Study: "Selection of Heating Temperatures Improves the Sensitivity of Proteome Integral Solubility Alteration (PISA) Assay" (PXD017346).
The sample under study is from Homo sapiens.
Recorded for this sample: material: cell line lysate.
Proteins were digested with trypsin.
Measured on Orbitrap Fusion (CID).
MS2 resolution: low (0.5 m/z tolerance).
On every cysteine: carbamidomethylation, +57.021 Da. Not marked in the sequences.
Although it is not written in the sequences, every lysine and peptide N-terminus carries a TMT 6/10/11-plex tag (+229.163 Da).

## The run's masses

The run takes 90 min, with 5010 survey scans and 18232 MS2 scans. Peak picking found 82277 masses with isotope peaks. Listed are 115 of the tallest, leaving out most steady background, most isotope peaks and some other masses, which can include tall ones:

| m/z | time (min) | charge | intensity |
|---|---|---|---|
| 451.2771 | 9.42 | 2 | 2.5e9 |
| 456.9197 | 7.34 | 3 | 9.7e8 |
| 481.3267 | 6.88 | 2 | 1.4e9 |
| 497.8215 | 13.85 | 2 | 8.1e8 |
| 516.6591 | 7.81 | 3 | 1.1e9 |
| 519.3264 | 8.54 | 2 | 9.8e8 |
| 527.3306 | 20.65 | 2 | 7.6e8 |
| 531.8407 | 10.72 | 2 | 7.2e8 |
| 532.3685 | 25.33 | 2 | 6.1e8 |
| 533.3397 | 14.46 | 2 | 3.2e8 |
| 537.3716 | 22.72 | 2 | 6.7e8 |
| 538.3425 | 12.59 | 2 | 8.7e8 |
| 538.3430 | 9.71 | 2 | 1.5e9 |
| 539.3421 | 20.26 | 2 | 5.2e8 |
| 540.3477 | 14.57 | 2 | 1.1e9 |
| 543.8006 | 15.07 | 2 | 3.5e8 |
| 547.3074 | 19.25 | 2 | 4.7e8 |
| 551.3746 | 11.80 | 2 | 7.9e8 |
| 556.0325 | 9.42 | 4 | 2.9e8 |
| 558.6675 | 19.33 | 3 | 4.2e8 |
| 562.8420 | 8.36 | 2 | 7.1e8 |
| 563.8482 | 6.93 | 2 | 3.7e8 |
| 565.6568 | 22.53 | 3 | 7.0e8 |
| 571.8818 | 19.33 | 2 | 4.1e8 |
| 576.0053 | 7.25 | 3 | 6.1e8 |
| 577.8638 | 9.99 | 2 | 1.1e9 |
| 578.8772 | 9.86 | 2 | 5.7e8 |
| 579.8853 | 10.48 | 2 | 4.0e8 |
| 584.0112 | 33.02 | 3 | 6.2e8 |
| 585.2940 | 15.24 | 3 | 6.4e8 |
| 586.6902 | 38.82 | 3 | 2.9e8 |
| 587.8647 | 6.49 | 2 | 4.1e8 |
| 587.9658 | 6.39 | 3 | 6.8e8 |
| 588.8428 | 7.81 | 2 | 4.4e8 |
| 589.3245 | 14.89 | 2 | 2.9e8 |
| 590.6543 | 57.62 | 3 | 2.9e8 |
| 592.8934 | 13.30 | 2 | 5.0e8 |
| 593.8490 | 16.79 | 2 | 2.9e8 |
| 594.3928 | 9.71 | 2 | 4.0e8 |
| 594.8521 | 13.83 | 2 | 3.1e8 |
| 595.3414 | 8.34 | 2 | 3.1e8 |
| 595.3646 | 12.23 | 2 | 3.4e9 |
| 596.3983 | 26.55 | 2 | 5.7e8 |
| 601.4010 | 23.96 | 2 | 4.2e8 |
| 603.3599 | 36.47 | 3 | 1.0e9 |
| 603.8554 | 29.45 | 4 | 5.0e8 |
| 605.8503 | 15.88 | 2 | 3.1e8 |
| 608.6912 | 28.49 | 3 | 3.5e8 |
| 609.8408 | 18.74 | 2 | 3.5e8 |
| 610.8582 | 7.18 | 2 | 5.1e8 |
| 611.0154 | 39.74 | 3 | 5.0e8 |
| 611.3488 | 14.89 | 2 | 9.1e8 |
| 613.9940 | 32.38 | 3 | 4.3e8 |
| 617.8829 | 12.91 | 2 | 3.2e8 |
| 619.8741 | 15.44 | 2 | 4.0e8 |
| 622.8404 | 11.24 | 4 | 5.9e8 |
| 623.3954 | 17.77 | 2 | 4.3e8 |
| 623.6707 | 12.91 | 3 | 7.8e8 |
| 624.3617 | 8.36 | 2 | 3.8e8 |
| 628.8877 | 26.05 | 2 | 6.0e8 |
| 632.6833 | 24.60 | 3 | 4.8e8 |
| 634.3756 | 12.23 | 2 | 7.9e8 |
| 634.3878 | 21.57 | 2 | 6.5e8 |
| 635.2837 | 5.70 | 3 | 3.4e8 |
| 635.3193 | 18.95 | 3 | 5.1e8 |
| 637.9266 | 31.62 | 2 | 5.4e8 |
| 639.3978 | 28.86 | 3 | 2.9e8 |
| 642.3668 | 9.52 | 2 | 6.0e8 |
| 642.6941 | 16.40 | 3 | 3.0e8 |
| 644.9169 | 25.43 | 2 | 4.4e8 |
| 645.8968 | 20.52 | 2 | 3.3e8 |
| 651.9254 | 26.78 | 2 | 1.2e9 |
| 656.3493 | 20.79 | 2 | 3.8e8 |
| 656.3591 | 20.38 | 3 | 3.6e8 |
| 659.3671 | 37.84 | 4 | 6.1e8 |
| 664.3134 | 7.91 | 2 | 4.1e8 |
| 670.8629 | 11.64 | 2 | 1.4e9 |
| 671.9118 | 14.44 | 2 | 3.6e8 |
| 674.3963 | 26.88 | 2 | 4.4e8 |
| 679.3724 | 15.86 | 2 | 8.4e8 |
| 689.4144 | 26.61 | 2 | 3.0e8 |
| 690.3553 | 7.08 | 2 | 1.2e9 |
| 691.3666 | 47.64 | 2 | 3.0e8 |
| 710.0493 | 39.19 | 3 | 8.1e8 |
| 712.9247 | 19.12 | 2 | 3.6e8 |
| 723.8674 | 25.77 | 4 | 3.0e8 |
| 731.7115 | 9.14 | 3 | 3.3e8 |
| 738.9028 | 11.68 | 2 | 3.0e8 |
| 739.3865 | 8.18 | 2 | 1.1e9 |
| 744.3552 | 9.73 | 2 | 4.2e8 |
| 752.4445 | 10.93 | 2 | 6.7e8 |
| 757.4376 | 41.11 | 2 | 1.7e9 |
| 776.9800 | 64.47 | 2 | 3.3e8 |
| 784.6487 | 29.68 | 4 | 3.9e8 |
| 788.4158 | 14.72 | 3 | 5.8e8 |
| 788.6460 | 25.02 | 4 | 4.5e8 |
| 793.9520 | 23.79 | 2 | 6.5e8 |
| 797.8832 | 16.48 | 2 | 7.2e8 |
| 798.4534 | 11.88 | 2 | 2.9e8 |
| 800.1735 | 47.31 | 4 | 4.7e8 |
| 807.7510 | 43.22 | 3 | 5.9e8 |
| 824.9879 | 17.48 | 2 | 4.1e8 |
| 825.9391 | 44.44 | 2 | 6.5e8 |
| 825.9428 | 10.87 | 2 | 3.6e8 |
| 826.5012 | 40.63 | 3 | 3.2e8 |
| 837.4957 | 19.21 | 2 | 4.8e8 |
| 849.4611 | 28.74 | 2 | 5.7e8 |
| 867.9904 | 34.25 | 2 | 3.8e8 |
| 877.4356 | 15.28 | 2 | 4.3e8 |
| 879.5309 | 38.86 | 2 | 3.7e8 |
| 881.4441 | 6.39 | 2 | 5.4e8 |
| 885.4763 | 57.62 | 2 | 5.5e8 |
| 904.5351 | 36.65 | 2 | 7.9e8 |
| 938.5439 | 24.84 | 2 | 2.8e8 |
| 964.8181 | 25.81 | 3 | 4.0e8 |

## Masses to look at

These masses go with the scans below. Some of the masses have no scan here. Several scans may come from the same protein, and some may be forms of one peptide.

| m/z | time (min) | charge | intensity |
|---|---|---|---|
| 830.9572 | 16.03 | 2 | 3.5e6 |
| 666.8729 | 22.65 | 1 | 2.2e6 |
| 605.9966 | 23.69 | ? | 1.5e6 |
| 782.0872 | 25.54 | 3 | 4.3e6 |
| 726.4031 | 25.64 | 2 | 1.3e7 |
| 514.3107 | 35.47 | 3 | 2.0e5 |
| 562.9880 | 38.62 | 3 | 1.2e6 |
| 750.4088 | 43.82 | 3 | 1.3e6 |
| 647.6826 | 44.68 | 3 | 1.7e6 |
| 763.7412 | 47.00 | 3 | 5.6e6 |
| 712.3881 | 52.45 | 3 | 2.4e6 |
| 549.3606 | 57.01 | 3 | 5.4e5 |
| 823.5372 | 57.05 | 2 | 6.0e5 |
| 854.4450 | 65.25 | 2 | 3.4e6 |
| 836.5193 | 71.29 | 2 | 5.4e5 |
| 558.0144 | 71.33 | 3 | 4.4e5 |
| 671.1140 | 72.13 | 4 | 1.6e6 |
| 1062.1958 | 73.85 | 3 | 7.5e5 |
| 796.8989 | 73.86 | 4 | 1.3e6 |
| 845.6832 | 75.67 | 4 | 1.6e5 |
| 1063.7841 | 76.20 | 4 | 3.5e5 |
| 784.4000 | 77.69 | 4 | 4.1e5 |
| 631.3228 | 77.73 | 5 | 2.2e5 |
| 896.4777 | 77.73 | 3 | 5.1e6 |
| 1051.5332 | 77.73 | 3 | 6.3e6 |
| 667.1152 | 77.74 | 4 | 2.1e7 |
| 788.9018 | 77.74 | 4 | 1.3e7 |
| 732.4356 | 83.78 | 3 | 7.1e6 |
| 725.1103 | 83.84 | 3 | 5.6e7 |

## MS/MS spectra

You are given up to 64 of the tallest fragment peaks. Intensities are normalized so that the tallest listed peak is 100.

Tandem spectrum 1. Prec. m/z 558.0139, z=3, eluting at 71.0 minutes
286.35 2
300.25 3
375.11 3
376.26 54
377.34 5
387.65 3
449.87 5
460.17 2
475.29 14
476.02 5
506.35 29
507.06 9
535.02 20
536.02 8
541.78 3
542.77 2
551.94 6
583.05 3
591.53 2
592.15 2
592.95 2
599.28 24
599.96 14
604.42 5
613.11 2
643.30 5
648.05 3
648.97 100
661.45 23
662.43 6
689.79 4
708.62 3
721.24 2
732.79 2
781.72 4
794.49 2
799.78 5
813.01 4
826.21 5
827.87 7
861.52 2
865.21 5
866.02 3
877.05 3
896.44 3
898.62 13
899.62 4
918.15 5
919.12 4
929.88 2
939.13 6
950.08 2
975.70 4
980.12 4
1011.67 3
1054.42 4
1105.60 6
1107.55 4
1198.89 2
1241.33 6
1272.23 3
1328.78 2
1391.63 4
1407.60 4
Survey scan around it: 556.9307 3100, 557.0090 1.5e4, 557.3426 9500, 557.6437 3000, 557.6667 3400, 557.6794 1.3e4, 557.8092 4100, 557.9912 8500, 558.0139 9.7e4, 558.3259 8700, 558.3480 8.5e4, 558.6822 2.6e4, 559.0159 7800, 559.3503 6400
Peptide call: LDILDVLGEVK, 99%
Source protein: Adenylosuccinate synthetase isozyme 1 (ADSS1, Q8N142)
Ions assigned: y1 at 376.26 | y2 at 475.29 | y3 at 604.42 | y4 at 661.45 | b6 at 898.62 | b6++ at 449.87 | b7 at 1011.67 | b7++ at 506.35 | b8++ at 535.02 | b10++ at 648.97 | b9++ or y9-H2O++ at 599.28 | y1 iso1 at 377.34 | y4 iso1 at 662.43 | b6 iso1 at 899.62

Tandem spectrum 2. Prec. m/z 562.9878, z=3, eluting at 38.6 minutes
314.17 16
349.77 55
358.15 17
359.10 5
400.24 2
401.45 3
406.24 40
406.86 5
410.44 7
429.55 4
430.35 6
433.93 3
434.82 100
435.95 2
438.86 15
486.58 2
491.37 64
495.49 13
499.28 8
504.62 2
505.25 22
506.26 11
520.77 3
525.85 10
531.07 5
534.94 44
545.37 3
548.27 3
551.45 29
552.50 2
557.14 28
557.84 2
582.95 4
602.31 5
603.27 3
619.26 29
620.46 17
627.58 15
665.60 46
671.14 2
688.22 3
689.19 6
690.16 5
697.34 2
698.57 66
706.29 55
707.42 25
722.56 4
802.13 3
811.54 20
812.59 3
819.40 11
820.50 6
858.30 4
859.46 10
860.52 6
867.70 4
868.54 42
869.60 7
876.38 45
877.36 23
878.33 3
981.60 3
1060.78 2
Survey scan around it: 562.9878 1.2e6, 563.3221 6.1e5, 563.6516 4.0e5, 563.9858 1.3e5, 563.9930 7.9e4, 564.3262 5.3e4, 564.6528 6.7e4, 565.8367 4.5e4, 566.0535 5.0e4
Peptide call: GLVQALGLSNFNS[Dehydrated]R, 85%
Source protein: Aldo-keto reductase family 1 member A1 (AKR1A1, P14550)
Ions assigned: y3 at 358.15 | y4 at 505.25 | y5 at 619.26 | y6 at 706.29 | y7 at 819.40 | y7++ at 410.44 | y8 at 876.38 | y8++ at 438.86 | y9++ at 495.49 | b2 at 400.24 | b3 at 499.28 | b4++ at 314.17 | b5 at 698.57 | b5++ at 349.77 | b6 at 811.54 | b6++ at 406.24 | b7 at 868.54 | b7++ at 434.82 | b8 at 981.60 | b8++ at 491.37 | b9++ at 534.94 | b11++ at 665.60 | b12++ at 722.56 | b9-H2O++ at 525.85 | parent-H2O+++ at 557.14 | y3 iso1 at 359.10 | y6 iso1 at 707.42 | b6 iso1 at 812.59 | y7 iso1 at 820.50 | b7 iso1 at 869.60 | y8 iso1 at 877.36

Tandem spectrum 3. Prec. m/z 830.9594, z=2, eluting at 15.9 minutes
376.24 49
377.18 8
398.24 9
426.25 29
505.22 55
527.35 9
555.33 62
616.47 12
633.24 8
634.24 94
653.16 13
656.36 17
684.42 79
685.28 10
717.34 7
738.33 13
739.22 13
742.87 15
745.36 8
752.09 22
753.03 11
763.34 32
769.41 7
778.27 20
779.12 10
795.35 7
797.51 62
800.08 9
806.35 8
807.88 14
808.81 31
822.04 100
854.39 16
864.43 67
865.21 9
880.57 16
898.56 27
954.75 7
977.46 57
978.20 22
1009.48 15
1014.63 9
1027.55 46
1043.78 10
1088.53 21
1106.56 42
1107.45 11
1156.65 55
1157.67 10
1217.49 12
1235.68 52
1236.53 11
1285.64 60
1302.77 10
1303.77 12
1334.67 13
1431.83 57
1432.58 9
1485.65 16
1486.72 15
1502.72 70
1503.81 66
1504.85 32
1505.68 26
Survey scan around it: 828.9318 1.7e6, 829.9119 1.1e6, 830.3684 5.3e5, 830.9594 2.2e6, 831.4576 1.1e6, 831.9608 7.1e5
Peptide call: PVEELTEEEK, 99%
Source protein: Small ribosomal subunit protein uS7m (MRPS7, Q9Y2R9)
Ions assigned: y1 at 376.24 | y2 at 505.22 | y3 at 634.24 | y4 at 763.34 | y5 at 864.43 | y6 at 977.46 | y7 at 1106.56 | y8 at 1235.68 | y9 at 1334.67 | b2 at 426.25 | b3 at 555.33 | b4 at 684.42 | b5 at 797.51 | b6 at 898.56 | b7 at 1027.55 | b8 at 1156.65 | b9 at 1285.64 | y4-H2O at 745.36 | y7-H2O at 1088.53 | b6-H2O at 880.57 | b7-H2O at 1009.48 | a2 at 398.24 | a3 at 527.35 | a4 at 656.36 | a5 at 769.41 | parent-H2O++ at 822.04 | y1 iso1 at 377.18 | b4 iso1 at 685.28 | y7 iso1 at 1107.45 | b8 iso1 at 1157.67 | y8 iso1 at 1236.53

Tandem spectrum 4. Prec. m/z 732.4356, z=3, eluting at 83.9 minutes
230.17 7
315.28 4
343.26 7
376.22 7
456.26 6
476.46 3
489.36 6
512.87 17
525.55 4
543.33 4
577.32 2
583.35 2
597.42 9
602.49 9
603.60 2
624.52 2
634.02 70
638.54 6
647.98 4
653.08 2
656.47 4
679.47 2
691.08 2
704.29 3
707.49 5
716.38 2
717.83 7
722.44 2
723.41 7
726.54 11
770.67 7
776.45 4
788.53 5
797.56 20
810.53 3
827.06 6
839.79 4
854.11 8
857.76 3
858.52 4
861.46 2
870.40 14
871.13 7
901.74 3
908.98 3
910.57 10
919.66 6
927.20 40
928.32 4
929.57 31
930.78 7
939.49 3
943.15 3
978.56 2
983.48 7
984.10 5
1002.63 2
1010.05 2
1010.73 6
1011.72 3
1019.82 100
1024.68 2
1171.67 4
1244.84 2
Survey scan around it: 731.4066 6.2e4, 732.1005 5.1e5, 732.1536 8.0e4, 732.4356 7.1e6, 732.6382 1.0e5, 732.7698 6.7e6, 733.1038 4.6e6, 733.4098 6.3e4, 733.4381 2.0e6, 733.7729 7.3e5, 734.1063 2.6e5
Peptide call: ILSISADIETIGEILK with a sodium ion in place of a proton (+21.982 Da); the site is not settled, 90%
Source protein: Heterogeneous nuclear ribonucleoprotein K (HNRNPK, P61978)
Ions assigned: y1 at 376.22 | y2 at 489.36 | y3 at 602.49 | y5 at 788.53 | y7 at 1002.63 | y9++ at 634.02 | y13++ at 827.06 | y14++ at 870.40 | y15++ at 927.20 | b1 at 343.26 | b2 at 456.26 | b3 at 543.33 | b4 at 656.47 | b7 at 929.57 | b9++ at 597.42 | b10++ at 647.98 | b13++ at 797.56 | b14++ at 854.11 | b15++ at 910.57 | b4-H2O at 638.54 | b8-H2O++ at 512.87 | a1 at 315.28 | parent-H2O+++ at 726.54 | y3 iso1 at 603.60

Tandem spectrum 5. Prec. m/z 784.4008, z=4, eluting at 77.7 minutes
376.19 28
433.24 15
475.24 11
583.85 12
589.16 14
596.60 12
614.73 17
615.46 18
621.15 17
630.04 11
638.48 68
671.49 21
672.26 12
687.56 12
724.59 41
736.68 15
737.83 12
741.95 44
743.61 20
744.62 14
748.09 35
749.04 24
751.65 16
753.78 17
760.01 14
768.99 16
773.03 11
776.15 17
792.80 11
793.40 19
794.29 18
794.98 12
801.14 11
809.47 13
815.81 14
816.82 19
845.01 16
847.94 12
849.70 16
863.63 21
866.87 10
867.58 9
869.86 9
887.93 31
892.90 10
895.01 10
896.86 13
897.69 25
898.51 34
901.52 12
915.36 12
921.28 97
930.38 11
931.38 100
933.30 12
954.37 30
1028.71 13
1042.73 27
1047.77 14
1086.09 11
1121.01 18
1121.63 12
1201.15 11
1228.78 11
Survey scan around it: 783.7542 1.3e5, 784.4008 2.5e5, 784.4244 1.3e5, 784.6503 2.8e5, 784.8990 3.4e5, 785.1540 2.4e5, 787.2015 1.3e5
Peptide call: NVEDIELWLYEVEGHLAS[Dehydrated]DDYGK, 40% or NVEDIELWLYEVEGHLASD[Dehydrated]DYGK, 25% or NVEDIELWLYEVEGHLASDD[Dehydrated]YGK, 25%
Source protein: Spectrin alpha chain, non-erythrocytic 1 (SPTAN1, Q13813)
Ions assigned (best match): y1 at 376.19 | y2 at 433.24 | y12++ at 751.65 | y13++ at 815.81 | y14++ at 897.69 | y15++ at 954.37 | y21+++ at 898.51 | b7 at 1042.73 | b8 at 1228.78 | b12++ at 866.87 | b15++ at 1028.71 | b13++ or y22+++ at 931.38

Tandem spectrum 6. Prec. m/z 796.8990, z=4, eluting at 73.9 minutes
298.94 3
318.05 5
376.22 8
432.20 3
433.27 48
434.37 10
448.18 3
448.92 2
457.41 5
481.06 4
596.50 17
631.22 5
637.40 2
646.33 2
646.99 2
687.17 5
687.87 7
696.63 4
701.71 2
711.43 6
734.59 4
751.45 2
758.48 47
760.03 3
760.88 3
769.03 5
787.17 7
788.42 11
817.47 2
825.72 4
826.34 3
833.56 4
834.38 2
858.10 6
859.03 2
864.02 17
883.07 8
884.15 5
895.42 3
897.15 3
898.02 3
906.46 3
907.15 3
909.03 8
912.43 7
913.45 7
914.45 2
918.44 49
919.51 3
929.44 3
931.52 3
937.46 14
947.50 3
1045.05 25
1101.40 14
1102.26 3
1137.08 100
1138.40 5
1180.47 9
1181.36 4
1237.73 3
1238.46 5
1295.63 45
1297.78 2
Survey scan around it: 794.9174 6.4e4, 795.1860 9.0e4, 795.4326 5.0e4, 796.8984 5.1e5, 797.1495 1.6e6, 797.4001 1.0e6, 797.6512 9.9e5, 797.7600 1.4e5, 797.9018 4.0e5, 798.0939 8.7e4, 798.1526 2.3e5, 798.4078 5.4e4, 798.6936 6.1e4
Peptide call: NVEDIELW[Dioxidation]LYEVEGHLASDDYGK, 85%
Source protein: Spectrin alpha chain, non-erythrocytic 1 (SPTAN1, Q13813)
Ions assigned: y1 at 376.22 | y2 at 433.27 | y3 at 596.50 | y4 at 711.43 | y5 at 826.34 | y6 at 913.45 | y10++ at 646.33 | y14++ at 906.46 | b6 at 929.44 | b12++ at 883.07 | b13++ at 947.50 | b16++ at 1101.40 | b18++ at 1180.47 | b19++ at 1237.73 | y6-H2O at 895.42 | b6-NH3 at 912.43 | y2 iso1 at 434.37 | y6 iso1 at 914.45

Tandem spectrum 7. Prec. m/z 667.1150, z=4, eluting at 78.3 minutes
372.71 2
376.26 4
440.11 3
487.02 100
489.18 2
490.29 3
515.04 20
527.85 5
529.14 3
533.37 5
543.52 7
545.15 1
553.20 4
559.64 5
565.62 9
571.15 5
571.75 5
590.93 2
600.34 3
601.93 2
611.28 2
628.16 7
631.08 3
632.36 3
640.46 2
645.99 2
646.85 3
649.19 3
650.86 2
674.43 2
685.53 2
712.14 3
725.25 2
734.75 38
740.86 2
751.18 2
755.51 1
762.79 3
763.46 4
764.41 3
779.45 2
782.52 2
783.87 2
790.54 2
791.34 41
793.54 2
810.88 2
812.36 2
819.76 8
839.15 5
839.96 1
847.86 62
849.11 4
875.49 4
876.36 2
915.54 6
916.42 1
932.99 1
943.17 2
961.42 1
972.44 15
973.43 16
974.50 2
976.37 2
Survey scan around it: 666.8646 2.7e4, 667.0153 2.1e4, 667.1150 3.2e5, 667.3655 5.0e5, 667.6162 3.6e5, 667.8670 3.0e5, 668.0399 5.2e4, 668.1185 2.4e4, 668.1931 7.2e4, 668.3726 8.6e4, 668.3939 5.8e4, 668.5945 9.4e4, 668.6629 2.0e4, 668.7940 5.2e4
Peptide call: ADTNLGNILLNVLIPPNMPCTR, 99%
Source protein: Nuclear pore complex protein Nup50 (NUP50, Q9UKX7)
Ions assigned: y4 at 533.37 | y7 at 875.49 | y8 at 972.44 | y8++ at 487.02 | y14++ at 819.76 | b7 at 915.54 | b8++ at 515.04 | b12++ at 734.75 | b13++ at 791.34 | b14++ at 847.86 | y7 iso1 at 876.36 | b7 iso1 at 916.42

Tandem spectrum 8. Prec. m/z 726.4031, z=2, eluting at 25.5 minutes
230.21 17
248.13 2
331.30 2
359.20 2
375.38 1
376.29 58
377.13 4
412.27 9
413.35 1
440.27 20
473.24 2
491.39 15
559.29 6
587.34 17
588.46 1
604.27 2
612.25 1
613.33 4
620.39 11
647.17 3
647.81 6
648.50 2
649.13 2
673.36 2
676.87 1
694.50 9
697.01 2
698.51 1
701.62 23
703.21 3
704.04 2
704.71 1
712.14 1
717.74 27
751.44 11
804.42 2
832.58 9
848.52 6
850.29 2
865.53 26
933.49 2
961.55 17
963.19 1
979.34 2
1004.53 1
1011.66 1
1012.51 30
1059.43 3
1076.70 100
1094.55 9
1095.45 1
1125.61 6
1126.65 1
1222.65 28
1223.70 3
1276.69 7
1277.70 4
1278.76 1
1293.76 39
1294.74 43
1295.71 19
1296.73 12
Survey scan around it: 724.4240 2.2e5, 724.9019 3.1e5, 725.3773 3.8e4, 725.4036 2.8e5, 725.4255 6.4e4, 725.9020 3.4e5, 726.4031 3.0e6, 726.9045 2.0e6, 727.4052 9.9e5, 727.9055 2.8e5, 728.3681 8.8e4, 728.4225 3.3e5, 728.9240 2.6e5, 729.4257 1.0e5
Peptide call: PLFNMEDK, 99%
Source protein: Bleomycin hydrolase (BLMH, Q13867)
Ions assigned: y1 at 376.29 | y2 at 491.39 | y3 at 620.39 | y4 at 751.44 | y5 at 865.53 | y6 at 1012.51 | y7 at 1125.61 | b2 at 440.27 | b3 at 587.34 | b4 at 701.62 | b5 at 832.58 | b6 at 961.55 | b7 at 1076.70 | y1-NH3 at 359.20 | y5-NH3 at 848.52 | b7-NH3 at 1059.43 | a2 at 412.27 | a3 at 559.29 | parent-H2O++ at 717.74 | y1 iso1 at 377.13 | b3 iso1 at 588.46 | y7 iso1 at 1126.65

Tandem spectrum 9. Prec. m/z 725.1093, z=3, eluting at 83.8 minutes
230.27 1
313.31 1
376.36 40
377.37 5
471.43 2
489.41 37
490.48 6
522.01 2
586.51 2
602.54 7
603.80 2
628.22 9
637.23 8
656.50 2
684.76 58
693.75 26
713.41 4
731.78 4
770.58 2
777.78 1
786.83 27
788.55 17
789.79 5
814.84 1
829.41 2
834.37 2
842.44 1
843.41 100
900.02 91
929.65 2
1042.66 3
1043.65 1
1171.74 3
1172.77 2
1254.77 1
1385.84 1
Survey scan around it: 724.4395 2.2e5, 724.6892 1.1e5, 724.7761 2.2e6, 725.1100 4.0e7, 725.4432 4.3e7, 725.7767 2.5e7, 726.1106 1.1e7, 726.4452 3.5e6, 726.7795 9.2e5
Relative to scan 4, this peptide measures about 21.98 Da lighter. Shared peaks include scan 4's b4, b7, y1, y2, y3 and y5. Shifted by that mass, divided by the ion's charge: that scan's b9++ to 586.51, b10++ to 637.23, b13++ to 786.83, b14++ to 843.41, b15++ to 900.02.
Peptide call: ILSISADIETIGEILK, 99%
Source protein: Heterogeneous nuclear ribonucleoprotein K (HNRNPK, P61978)
Ions assigned: y1 at 376.36 | y2 at 489.41 | y3 at 602.54 | y5 at 788.55 | b4 at 656.50 | b7 at 929.65 | b8 at 1042.66 | b8++ at 522.01 | b9 at 1171.74 | b9++ at 586.51 | b10++ at 637.23 | b11 at 1385.84 | b11++ at 693.75 | b13++ at 786.83 | b14++ at 843.41 | b15++ at 900.02 | y5-H2O at 770.58 | b10-H2O++ at 628.22 | b11-H2O++ at 684.76 | y1 iso1 at 377.37 | y2 iso1 at 490.48 | b8 iso1 at 1043.65 | b9 iso1 at 1172.77

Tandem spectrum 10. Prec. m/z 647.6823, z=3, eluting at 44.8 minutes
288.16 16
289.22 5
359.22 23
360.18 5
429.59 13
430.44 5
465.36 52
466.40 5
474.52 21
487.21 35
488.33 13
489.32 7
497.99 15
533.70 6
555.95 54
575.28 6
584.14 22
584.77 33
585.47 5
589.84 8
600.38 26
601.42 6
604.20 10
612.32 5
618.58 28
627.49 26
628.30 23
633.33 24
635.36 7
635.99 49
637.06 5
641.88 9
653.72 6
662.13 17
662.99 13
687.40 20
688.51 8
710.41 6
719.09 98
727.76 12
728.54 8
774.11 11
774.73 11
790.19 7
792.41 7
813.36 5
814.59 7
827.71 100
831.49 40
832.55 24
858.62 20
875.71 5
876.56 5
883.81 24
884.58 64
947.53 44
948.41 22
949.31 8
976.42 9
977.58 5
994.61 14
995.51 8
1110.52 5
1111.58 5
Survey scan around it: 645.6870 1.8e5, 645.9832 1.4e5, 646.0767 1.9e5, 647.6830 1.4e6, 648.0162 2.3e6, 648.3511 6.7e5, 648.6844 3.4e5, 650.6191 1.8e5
Peptide call: LMSDLSAYGSSIQALR, 99%
Source protein: Spectrin alpha chain, non-erythrocytic 1 (SPTAN1, Q13813)
Ions assigned: y2 at 288.16 | y3 at 359.22 | y4 at 487.21 | y5 at 600.38 | y6 at 687.40 | y8 at 831.49 | y9 at 994.61 | y9++ at 497.99 | y12++ at 633.33 | b6 at 876.56 | b7 at 947.53 | b8 at 1110.52 | b8++ at 555.95 | b9++ at 584.77 | b12++ at 727.76 | b14++ at 827.71 | b15++ at 883.81 | b9-H2O++ at 575.28 | b12-H2O++ at 719.09 | parent-H2O+++ at 641.88 | y3 iso1 at 360.18 | y4 iso1 at 488.33 | y5 iso1 at 601.42 | y6 iso1 at 688.51 | y8 iso1 at 832.55 | b7 iso1 at 948.41 | y9 iso1 at 995.51

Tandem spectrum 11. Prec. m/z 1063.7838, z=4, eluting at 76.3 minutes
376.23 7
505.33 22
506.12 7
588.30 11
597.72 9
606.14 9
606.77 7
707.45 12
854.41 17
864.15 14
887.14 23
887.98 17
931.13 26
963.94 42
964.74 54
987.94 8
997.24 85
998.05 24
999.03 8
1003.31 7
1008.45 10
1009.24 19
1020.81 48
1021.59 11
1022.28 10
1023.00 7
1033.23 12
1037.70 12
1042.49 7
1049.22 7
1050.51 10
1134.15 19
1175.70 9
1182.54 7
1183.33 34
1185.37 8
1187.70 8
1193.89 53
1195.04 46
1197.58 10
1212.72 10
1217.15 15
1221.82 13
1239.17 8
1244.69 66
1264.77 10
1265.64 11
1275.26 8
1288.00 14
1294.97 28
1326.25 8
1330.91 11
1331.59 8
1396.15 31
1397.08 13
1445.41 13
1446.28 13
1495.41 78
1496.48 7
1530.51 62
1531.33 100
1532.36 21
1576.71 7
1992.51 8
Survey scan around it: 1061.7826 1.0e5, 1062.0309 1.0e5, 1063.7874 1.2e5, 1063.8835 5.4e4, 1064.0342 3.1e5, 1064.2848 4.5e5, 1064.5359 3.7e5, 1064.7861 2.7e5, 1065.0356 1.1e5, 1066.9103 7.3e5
Peptide call: DSYGASSPWCDYQLRPNFTIAMVVAPELFTTEK, 90%
Source protein: Glycogen debranching enzyme (AGL, P35573)
Ions assigned: y1 at 376.23 | y2 at 505.33 | y3 at 606.14 | y4 at 707.45 | y5 at 854.41 | y8 at 1193.89 | y8++ at 597.72 | y9 at 1264.77 | y19++ at 1197.58 | b15++ at 1008.45 | b18++ at 1187.70 | b20++ at 1294.97 | b23++ at 1445.41 | b25++ at 1530.51 | y3-H2O at 588.30 | y8-H2O at 1175.70 | y20-H2O++ at 1244.69 | y8 iso1 at 1195.04

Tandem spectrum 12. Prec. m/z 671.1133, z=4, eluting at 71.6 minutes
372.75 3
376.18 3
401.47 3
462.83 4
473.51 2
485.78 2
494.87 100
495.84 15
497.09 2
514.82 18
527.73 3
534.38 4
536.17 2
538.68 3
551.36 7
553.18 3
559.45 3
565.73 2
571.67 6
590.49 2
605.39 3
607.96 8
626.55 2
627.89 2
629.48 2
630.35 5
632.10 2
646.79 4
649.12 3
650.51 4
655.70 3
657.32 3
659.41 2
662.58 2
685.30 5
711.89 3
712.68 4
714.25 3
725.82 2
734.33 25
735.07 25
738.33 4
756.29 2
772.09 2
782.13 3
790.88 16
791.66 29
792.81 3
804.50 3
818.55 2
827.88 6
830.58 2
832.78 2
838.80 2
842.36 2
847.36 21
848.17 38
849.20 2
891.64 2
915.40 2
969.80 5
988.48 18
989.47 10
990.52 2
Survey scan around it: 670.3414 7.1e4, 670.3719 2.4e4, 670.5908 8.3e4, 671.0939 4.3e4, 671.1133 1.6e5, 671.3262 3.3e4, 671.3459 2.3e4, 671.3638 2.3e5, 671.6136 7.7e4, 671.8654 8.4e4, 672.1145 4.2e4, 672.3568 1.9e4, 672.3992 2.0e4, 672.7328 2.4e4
Against scan 7, this peptide measures about 15.99 Da heavier. Shared peaks include that scan's b7, b8++, b12++, b13++ and b14++. Moved by the same mass, divided by the ion's charge: that scan's y8 to 988.48, y8++ to 494.87.
Peptide call: ADTNLGNILLNVLIPPNM[Oxidation]PCTR, 90%
Source protein: Nuclear pore complex protein Nup50 (NUP50, Q9UKX7)
Ions assigned: y8 at 988.48 | y8++ at 494.87 | y10++ at 607.96 | b7 at 915.40 | b8++ at 514.82 | b12++ at 734.33 | b13++ at 790.88 | b14++ at 847.36 | y8 iso1 at 989.47

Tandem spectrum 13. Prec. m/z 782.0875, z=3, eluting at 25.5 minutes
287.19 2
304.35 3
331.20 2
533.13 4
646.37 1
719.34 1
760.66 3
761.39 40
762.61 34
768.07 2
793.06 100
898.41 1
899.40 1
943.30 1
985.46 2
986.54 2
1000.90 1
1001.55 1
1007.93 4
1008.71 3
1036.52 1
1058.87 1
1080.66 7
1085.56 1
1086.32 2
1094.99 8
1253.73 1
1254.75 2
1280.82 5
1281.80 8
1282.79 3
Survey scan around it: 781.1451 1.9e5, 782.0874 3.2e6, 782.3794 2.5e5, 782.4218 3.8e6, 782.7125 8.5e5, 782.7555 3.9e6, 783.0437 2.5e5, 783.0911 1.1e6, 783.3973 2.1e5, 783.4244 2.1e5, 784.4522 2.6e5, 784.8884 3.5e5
Peptide call: DTSLDFRPVVSPANGVEGVR, 99%
Source protein: RING finger protein 214 (RNF214, Q8ND24)
Ions assigned: y3 at 331.20 | y9 at 898.41 | y10 at 985.46 | y13 at 1280.82 | b4 at 646.37 | b5 at 761.39 | b17++ at 1007.93

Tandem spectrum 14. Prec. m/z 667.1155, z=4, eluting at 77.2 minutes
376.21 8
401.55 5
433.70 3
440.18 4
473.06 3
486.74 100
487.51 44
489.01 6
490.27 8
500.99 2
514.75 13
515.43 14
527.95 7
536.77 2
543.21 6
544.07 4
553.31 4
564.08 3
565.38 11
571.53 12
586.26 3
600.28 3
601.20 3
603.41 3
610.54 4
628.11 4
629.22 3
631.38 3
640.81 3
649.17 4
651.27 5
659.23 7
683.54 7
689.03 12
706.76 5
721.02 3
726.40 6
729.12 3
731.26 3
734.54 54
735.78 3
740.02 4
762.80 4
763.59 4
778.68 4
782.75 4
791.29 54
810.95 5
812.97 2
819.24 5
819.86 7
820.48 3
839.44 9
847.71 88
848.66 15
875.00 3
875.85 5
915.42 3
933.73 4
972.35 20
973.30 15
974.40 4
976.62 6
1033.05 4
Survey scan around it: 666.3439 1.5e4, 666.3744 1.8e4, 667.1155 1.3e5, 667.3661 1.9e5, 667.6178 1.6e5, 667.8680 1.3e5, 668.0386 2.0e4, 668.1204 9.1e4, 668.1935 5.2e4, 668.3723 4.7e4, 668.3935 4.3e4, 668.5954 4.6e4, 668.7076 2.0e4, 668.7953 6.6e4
Same precursor as scan 7. The peaks in common include scan 7's b7, b8++, b12++, b13++, b14++, y8 and y8++.
Peptide call: ADTNLGNILLNVLIPPNMPCTR, 99%
Source protein: Nuclear pore complex protein Nup50 (NUP50, Q9UKX7)
Ions assigned: y8 at 972.35 | y8++ at 486.74 | b4 at 631.38 | b7 at 915.42 | b8++ at 514.75 | b9++ at 571.53 | b12++ at 734.54 | b13++ at 791.29 | b14++ at 847.71 | y8 iso1 at 973.30

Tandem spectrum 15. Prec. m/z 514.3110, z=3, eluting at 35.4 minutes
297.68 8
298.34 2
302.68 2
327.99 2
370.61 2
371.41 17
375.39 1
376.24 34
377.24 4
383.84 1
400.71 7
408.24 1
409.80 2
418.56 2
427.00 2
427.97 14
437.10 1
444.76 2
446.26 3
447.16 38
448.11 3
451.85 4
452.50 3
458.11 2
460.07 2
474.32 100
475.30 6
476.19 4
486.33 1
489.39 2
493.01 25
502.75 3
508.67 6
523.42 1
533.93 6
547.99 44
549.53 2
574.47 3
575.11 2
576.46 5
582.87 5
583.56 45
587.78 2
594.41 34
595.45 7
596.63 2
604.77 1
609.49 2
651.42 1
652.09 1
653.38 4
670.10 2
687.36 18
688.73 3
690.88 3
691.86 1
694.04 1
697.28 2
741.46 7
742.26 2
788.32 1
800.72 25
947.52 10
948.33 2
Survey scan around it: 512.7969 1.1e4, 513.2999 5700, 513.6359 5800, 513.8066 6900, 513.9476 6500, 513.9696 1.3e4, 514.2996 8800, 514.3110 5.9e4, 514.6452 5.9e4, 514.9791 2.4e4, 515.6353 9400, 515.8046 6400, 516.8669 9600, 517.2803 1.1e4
Peptide call: LTSGVLM[Oxidation]FAK, 99%
Source protein: Pseudouridylate synthase RPUSD2 (RPUSD2, Q8IZ73)
Ions assigned: y1 at 376.24 | y2 at 447.16 | y3 at 594.41 | y3++ at 297.68 | y4 at 741.46 | y4++ at 371.41 | y5++ at 427.97 | y8++ at 549.53 | b5 at 687.36 | b6 at 800.72 | b6++ at 400.71 | b7 at 947.52 | b7++ at 474.32 | b8++ at 547.99 | b9++ at 583.56 | y1 iso1 at 377.24 | y2 iso1 at 448.11 | y3 iso1 at 595.45 | y4 iso1 at 742.26 | b7 iso1 at 948.33

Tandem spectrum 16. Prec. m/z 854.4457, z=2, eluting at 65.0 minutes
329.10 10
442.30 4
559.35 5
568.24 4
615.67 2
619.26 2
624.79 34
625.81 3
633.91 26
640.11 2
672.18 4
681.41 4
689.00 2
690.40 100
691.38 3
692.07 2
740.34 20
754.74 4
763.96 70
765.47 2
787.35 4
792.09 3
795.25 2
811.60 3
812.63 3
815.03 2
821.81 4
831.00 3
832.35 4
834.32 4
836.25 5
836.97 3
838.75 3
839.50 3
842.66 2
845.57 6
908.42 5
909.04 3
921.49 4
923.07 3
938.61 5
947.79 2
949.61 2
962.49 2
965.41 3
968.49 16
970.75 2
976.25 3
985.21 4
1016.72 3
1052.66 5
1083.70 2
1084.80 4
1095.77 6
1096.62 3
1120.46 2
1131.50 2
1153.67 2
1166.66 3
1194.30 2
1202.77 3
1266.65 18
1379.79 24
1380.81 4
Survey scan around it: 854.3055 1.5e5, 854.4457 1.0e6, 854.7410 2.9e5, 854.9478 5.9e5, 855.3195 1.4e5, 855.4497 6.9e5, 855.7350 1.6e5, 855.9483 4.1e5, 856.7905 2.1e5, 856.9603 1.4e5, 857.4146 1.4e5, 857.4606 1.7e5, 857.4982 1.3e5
Peptide call: FESFPAGSTLIFY, 99%
Source protein: Torsin-1A-interacting protein 2 (TOR1AIP2, Q8NFQ8) (or a close relative)
Ions assigned: y2 at 329.10 | y3 at 442.30 | y9 at 968.49 | b4 at 740.34 | b6 at 908.42 | b7 at 965.41 | b9 at 1153.67 | b10 at 1266.65 | b11 at 1379.79 | b11 iso1 at 1380.81

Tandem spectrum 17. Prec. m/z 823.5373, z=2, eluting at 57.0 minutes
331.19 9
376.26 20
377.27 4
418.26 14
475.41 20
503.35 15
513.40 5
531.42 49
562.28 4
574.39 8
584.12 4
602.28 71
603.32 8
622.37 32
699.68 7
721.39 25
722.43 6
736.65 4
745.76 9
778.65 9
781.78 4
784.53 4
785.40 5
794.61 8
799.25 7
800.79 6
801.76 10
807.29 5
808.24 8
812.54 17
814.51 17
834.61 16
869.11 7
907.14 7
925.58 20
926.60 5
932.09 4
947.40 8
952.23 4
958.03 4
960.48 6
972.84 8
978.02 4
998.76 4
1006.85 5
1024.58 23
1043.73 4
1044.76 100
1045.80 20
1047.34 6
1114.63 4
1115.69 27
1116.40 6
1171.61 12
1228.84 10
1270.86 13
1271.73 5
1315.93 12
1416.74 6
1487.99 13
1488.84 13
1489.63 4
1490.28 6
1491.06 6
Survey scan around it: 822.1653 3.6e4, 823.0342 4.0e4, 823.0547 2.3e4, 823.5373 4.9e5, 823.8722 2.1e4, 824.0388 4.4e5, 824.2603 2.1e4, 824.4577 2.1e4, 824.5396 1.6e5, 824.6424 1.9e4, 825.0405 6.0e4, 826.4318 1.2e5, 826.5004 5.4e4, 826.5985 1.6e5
Peptide call: TSLAPIIVFVK, 99%
Source protein: Voltage-dependent L-type calcium channel subunit beta-3 (CACNB3, P54284)
Ions assigned: y1 at 376.26 | y2 at 475.41 | y3 at 622.37 | y4 at 721.39 | y5 at 834.61 | y7 at 1044.76 | y8 at 1115.69 | y9 at 1228.84 | y10 at 1315.93 | b1 at 331.19 | b2 at 418.26 | b3 at 531.42 | b4 at 602.28 | b6 at 812.54 | b7 at 925.58 | b8 at 1024.58 | b9 at 1171.61 | b10 at 1270.86 | b3-H2O at 513.40 | b6-H2O at 794.61 | b8-H2O at 1006.85 | a3 at 503.35 | a4 at 574.39 | a6 at 784.53 | parent-H2O++ at 814.51 | y1 iso1 at 377.27 | b4 iso1 at 603.32 | y4 iso1 at 722.43 | b7 iso1 at 926.60 | y7 iso1 at 1045.80 | b10 iso1 at 1271.73

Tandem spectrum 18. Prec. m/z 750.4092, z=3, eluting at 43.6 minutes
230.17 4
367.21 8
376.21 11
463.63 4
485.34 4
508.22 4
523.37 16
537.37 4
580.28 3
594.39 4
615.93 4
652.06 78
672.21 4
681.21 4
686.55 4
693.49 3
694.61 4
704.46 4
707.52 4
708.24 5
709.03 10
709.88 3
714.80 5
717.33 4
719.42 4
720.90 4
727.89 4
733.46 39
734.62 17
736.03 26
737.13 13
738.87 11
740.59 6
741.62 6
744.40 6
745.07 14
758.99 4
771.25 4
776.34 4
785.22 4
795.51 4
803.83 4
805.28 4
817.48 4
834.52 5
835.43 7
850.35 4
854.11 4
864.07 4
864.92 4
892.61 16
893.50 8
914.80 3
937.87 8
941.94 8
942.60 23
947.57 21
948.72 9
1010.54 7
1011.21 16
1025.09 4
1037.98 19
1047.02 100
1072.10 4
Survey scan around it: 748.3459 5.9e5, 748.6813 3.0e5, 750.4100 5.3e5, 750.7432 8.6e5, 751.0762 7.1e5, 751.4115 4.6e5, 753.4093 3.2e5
Peptide call: unassigned

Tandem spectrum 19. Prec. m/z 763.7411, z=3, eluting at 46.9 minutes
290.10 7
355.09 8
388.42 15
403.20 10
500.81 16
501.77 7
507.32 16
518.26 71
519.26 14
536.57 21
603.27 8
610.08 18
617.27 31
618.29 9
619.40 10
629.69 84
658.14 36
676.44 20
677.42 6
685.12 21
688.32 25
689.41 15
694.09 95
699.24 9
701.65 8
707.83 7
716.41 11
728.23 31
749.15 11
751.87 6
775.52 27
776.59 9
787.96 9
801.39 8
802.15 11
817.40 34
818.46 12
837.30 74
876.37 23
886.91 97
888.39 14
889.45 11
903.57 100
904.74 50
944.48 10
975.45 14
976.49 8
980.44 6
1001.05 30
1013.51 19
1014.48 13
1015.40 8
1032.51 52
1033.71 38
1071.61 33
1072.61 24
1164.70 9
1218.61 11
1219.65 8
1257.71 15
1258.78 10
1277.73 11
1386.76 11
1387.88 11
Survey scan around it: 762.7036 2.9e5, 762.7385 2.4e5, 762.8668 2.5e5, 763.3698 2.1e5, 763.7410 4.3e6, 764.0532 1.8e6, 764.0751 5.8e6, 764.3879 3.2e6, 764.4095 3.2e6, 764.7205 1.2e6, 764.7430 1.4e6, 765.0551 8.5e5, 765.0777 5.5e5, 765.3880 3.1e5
Peptide call: YLLGVQPAWGSAEAVDIDR, 99%
Source protein: Mitochondrial-processing peptidase subunit alpha (PMPCA, Q10713)
Ions assigned: y2 at 290.10 | y3 at 403.20 | y4 at 518.26 | y5 at 617.27 | y6 at 688.32 | y7 at 817.40 | y8 at 888.39 | y9 at 975.45 | y10 at 1032.51 | y11 at 1218.61 | y11++ at 610.08 | y13 at 1386.76 | y13++ at 694.09 | b3 at 619.40 | b4 at 676.44 | b5 at 775.52 | b5++ at 388.42 | b6 at 903.57 | b8 at 1071.61 | b9 at 1257.71 | b9++ at 629.69 | b10++ at 658.14 | b11++ at 701.65 | b13++ at 801.39 | b14++ at 837.30 | b15++ at 886.91 | b16++ at 944.48 | b12-H2O++ at 728.23 | y4 iso1 at 519.26 | y5 iso1 at 618.29 | b4 iso1 at 677.42 | y6 iso1 at 689.41 | b5 iso1 at 776.59 | y7 iso1 at 818.46 | b6 iso1 at 904.74 | y9 iso1 at 976.49 | y10 iso1 at 1033.71 | b8 iso1 at 1072.61 | y11 iso1 at 1219.65 | b9 iso1 at 1258.78 | y13 iso1 at 1387.88

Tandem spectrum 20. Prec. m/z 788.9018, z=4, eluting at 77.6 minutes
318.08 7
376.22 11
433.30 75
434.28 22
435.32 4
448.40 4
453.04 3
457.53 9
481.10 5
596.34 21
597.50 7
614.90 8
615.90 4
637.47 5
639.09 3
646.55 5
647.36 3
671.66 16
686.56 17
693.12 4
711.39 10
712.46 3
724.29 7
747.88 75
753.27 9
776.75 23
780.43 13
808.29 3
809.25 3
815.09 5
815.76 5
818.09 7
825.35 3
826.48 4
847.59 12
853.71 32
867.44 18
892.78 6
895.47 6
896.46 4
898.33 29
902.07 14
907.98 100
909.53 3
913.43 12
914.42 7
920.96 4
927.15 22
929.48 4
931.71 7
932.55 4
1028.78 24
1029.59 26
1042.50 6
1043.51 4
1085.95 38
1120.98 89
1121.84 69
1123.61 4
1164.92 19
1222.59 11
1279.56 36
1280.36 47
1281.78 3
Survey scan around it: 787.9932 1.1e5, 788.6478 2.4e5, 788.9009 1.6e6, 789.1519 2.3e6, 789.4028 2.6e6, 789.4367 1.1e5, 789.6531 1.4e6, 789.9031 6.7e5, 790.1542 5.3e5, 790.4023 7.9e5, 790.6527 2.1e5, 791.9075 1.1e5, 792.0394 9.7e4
Against scan 6, this peptide measures about 31.99 Da lighter. Shared peaks include scan 6's b6, y1, y2, y3, y4, y5, y6 and y10++. Moved by the same mass, divided by the ion's charge: scan 6's b12++ to 867.44.
Peptide call: NVEDIELWLYEVEGHLASDDYGK, 99%
Source protein: Spectrin alpha chain, non-erythrocytic 1 (SPTAN1, Q13813)
Ions assigned: y1 at 376.22 | y2 at 433.30 | y3 at 596.34 | y4 at 711.39 | y5 at 826.48 | y6 at 913.43 | y6++ at 457.53 | y10++ at 646.55 | b6 at 929.48 | b7 at 1042.50 | b8++ at 614.90 | b12++ at 867.44 | b15++ at 1028.78 | b17++ at 1120.98 | b20++ at 1279.56 | y6-H2O at 895.47 | y2 iso1 at 434.28 | y3 iso1 at 597.50 | y4 iso1 at 712.46 | y6 iso1 at 914.42 | b7 iso1 at 1043.51

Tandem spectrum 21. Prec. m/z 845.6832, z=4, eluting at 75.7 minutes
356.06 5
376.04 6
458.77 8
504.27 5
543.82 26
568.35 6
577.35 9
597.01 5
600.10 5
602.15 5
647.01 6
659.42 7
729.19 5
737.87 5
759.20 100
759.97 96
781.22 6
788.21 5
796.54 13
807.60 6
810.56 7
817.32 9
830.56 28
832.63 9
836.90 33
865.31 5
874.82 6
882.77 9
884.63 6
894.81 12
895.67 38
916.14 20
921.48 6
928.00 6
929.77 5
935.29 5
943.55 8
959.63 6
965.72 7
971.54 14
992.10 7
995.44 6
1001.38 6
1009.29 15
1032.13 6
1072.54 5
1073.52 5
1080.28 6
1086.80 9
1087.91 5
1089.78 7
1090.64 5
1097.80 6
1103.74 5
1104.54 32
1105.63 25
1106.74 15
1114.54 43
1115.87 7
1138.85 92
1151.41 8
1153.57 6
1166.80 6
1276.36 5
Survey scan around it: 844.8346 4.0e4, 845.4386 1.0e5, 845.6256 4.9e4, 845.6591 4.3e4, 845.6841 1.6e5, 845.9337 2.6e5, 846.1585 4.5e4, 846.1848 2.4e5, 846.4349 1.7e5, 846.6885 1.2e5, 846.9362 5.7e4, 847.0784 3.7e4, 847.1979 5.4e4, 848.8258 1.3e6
Peptide call: MAVQFELEDLNLRPDPEPLLTEMIHEA, 99%
Source protein: Mitochondrial-processing peptidase subunit alpha (PMPCA, Q10713)
Ions assigned: y3 at 356.06 | y7 at 830.56 | y10 at 1153.57 | y14++ at 796.54 | y20++ at 1166.80 | b4 at 659.42 | b13++ at 894.81 | b17++ at 1114.54 | y10++ or y15-H2O+++ at 577.35 | y8 or b14++ at 943.55

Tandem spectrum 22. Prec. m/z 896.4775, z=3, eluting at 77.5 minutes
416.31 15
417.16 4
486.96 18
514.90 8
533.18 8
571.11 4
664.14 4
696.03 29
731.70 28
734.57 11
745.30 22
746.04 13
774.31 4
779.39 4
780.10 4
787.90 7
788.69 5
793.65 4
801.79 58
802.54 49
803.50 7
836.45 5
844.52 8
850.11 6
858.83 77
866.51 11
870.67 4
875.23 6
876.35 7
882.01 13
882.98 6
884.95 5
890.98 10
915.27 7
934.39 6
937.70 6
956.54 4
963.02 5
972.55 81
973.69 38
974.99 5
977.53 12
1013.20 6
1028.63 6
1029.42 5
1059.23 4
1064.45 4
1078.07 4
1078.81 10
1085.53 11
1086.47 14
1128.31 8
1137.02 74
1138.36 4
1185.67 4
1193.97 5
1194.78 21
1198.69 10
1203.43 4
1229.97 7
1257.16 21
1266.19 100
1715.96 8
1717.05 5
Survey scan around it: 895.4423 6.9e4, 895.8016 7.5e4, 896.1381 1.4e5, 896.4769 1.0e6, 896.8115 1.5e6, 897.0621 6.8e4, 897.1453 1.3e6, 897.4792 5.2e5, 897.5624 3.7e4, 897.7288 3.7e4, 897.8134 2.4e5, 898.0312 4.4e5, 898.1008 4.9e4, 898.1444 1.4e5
Peptide call: unidentified

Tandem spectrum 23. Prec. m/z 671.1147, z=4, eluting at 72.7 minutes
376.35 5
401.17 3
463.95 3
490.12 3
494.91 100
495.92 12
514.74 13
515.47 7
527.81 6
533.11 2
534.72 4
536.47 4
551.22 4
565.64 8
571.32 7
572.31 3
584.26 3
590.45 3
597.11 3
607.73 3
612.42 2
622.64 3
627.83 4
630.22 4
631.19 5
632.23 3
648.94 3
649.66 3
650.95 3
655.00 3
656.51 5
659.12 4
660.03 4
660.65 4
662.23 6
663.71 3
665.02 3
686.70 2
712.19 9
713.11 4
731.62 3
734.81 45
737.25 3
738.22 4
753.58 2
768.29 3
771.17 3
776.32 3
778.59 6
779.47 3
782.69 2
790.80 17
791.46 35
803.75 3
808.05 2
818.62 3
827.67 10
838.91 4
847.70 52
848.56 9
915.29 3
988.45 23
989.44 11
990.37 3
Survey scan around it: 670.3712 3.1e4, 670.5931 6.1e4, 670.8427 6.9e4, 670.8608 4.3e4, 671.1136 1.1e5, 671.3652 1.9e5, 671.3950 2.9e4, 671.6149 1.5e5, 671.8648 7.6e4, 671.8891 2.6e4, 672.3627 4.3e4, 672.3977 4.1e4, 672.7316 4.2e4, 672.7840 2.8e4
The same precursor as scan 12. Shared peaks include scan 12's b8++, b12++, b14++, y8 and y8++.
Peptide call: ADTNLGNILLNVLIPPNM[Oxidation]PCTR, 90%
Source protein: Nuclear pore complex protein Nup50 (NUP50, Q9UKX7)
Ions assigned: y8 at 988.45 | y8++ at 494.91 | y14++ at 827.67 | b8++ at 514.74 | b12++ at 734.81 | b13++ at 791.46 | b14++ at 847.70 | y8 iso1 at 989.44

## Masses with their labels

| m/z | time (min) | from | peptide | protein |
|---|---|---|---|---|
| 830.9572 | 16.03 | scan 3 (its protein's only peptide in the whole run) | PVEELTEEEK | MRPS7 (rests on one peptide) |
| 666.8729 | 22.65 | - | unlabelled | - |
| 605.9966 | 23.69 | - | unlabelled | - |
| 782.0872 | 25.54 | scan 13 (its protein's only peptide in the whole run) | DTSLDFRPVVSPANGVEGVR | RNF214 (rests on one peptide) |
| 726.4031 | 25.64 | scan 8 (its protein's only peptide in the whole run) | PLFNMEDK | BLMH (rests on one peptide) |
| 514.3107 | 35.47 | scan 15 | LTSGVLM[Oxidation]FAK | RPUSD2 |
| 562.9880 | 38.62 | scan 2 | GLVQALGLSNFNS[Dehydrated]R | AKR1A1 |
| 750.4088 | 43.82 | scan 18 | unlabelled | - |
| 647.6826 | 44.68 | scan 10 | LMSDLSAYGSSIQALR | SPTAN1 |
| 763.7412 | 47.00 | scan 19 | YLLGVQPAWGSAEAVDIDR | PMPCA |
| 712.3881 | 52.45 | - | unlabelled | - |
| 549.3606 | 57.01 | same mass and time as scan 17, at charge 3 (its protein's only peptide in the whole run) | TSLAPIIVFVK | CACNB3 (rests on one peptide) |
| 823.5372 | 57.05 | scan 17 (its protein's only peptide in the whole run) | TSLAPIIVFVK | CACNB3 (rests on one peptide) |
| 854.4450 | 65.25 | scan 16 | FESFPAGSTLIFY | TOR1AIP2 (or a close relative) |
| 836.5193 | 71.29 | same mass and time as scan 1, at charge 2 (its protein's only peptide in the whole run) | LDILDVLGEVK | ADSS1 (rests on one peptide) |
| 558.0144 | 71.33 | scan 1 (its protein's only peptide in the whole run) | LDILDVLGEVK | ADSS1 (rests on one peptide) |
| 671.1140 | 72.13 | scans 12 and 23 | ADTNLGNILLNVLIPPNM[Oxidation]PCTR | NUP50 |
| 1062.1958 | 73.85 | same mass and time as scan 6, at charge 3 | NVEDIELW[Dioxidation]LYEVEGHLASDDYGK | SPTAN1 |
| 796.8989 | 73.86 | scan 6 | NVEDIELW[Dioxidation]LYEVEGHLASDDYGK | SPTAN1 |
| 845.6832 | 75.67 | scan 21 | MAVQFELEDLNLRPDPEPLLTEMIHEA | PMPCA |
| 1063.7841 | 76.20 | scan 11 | DSYGASSPWCDYQLRPNFTIAMVVAPELFTTEK | AGL |
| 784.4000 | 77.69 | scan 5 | NVEDIELWLYEVEGHLAS[Dehydrated]DDYGK (site uncertain) | SPTAN1 |
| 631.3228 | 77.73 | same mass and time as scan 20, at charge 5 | NVEDIELWLYEVEGHLASDDYGK | SPTAN1 |
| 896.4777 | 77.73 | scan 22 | unlabelled | - |
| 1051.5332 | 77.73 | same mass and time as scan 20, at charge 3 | NVEDIELWLYEVEGHLASDDYGK | SPTAN1 |
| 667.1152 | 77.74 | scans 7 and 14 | ADTNLGNILLNVLIPPNMPCTR | NUP50 |
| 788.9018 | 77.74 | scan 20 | NVEDIELWLYEVEGHLASDDYGK | SPTAN1 |
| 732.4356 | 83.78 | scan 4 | ILSISADIETIGEILK with a sodium ion in place of a proton (+21.982 Da); the site is not settled | HNRNPK |
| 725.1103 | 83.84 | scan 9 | ILSISADIETIGEILK | HNRNPK |

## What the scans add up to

- Scans 5, 6, 10 and 20: 2 peptides of Spectrin alpha chain, non-erythrocytic 1 (SPTAN1, Q13813). These scans cover residues 686-708 and 935-950 of its 2472 residues.
- Scans 19 and 21: 2 peptides of Mitochondrial-processing peptidase subunit alpha (PMPCA, Q10713). These scans cover residues 186-212 and 270-288 of its 525 residues.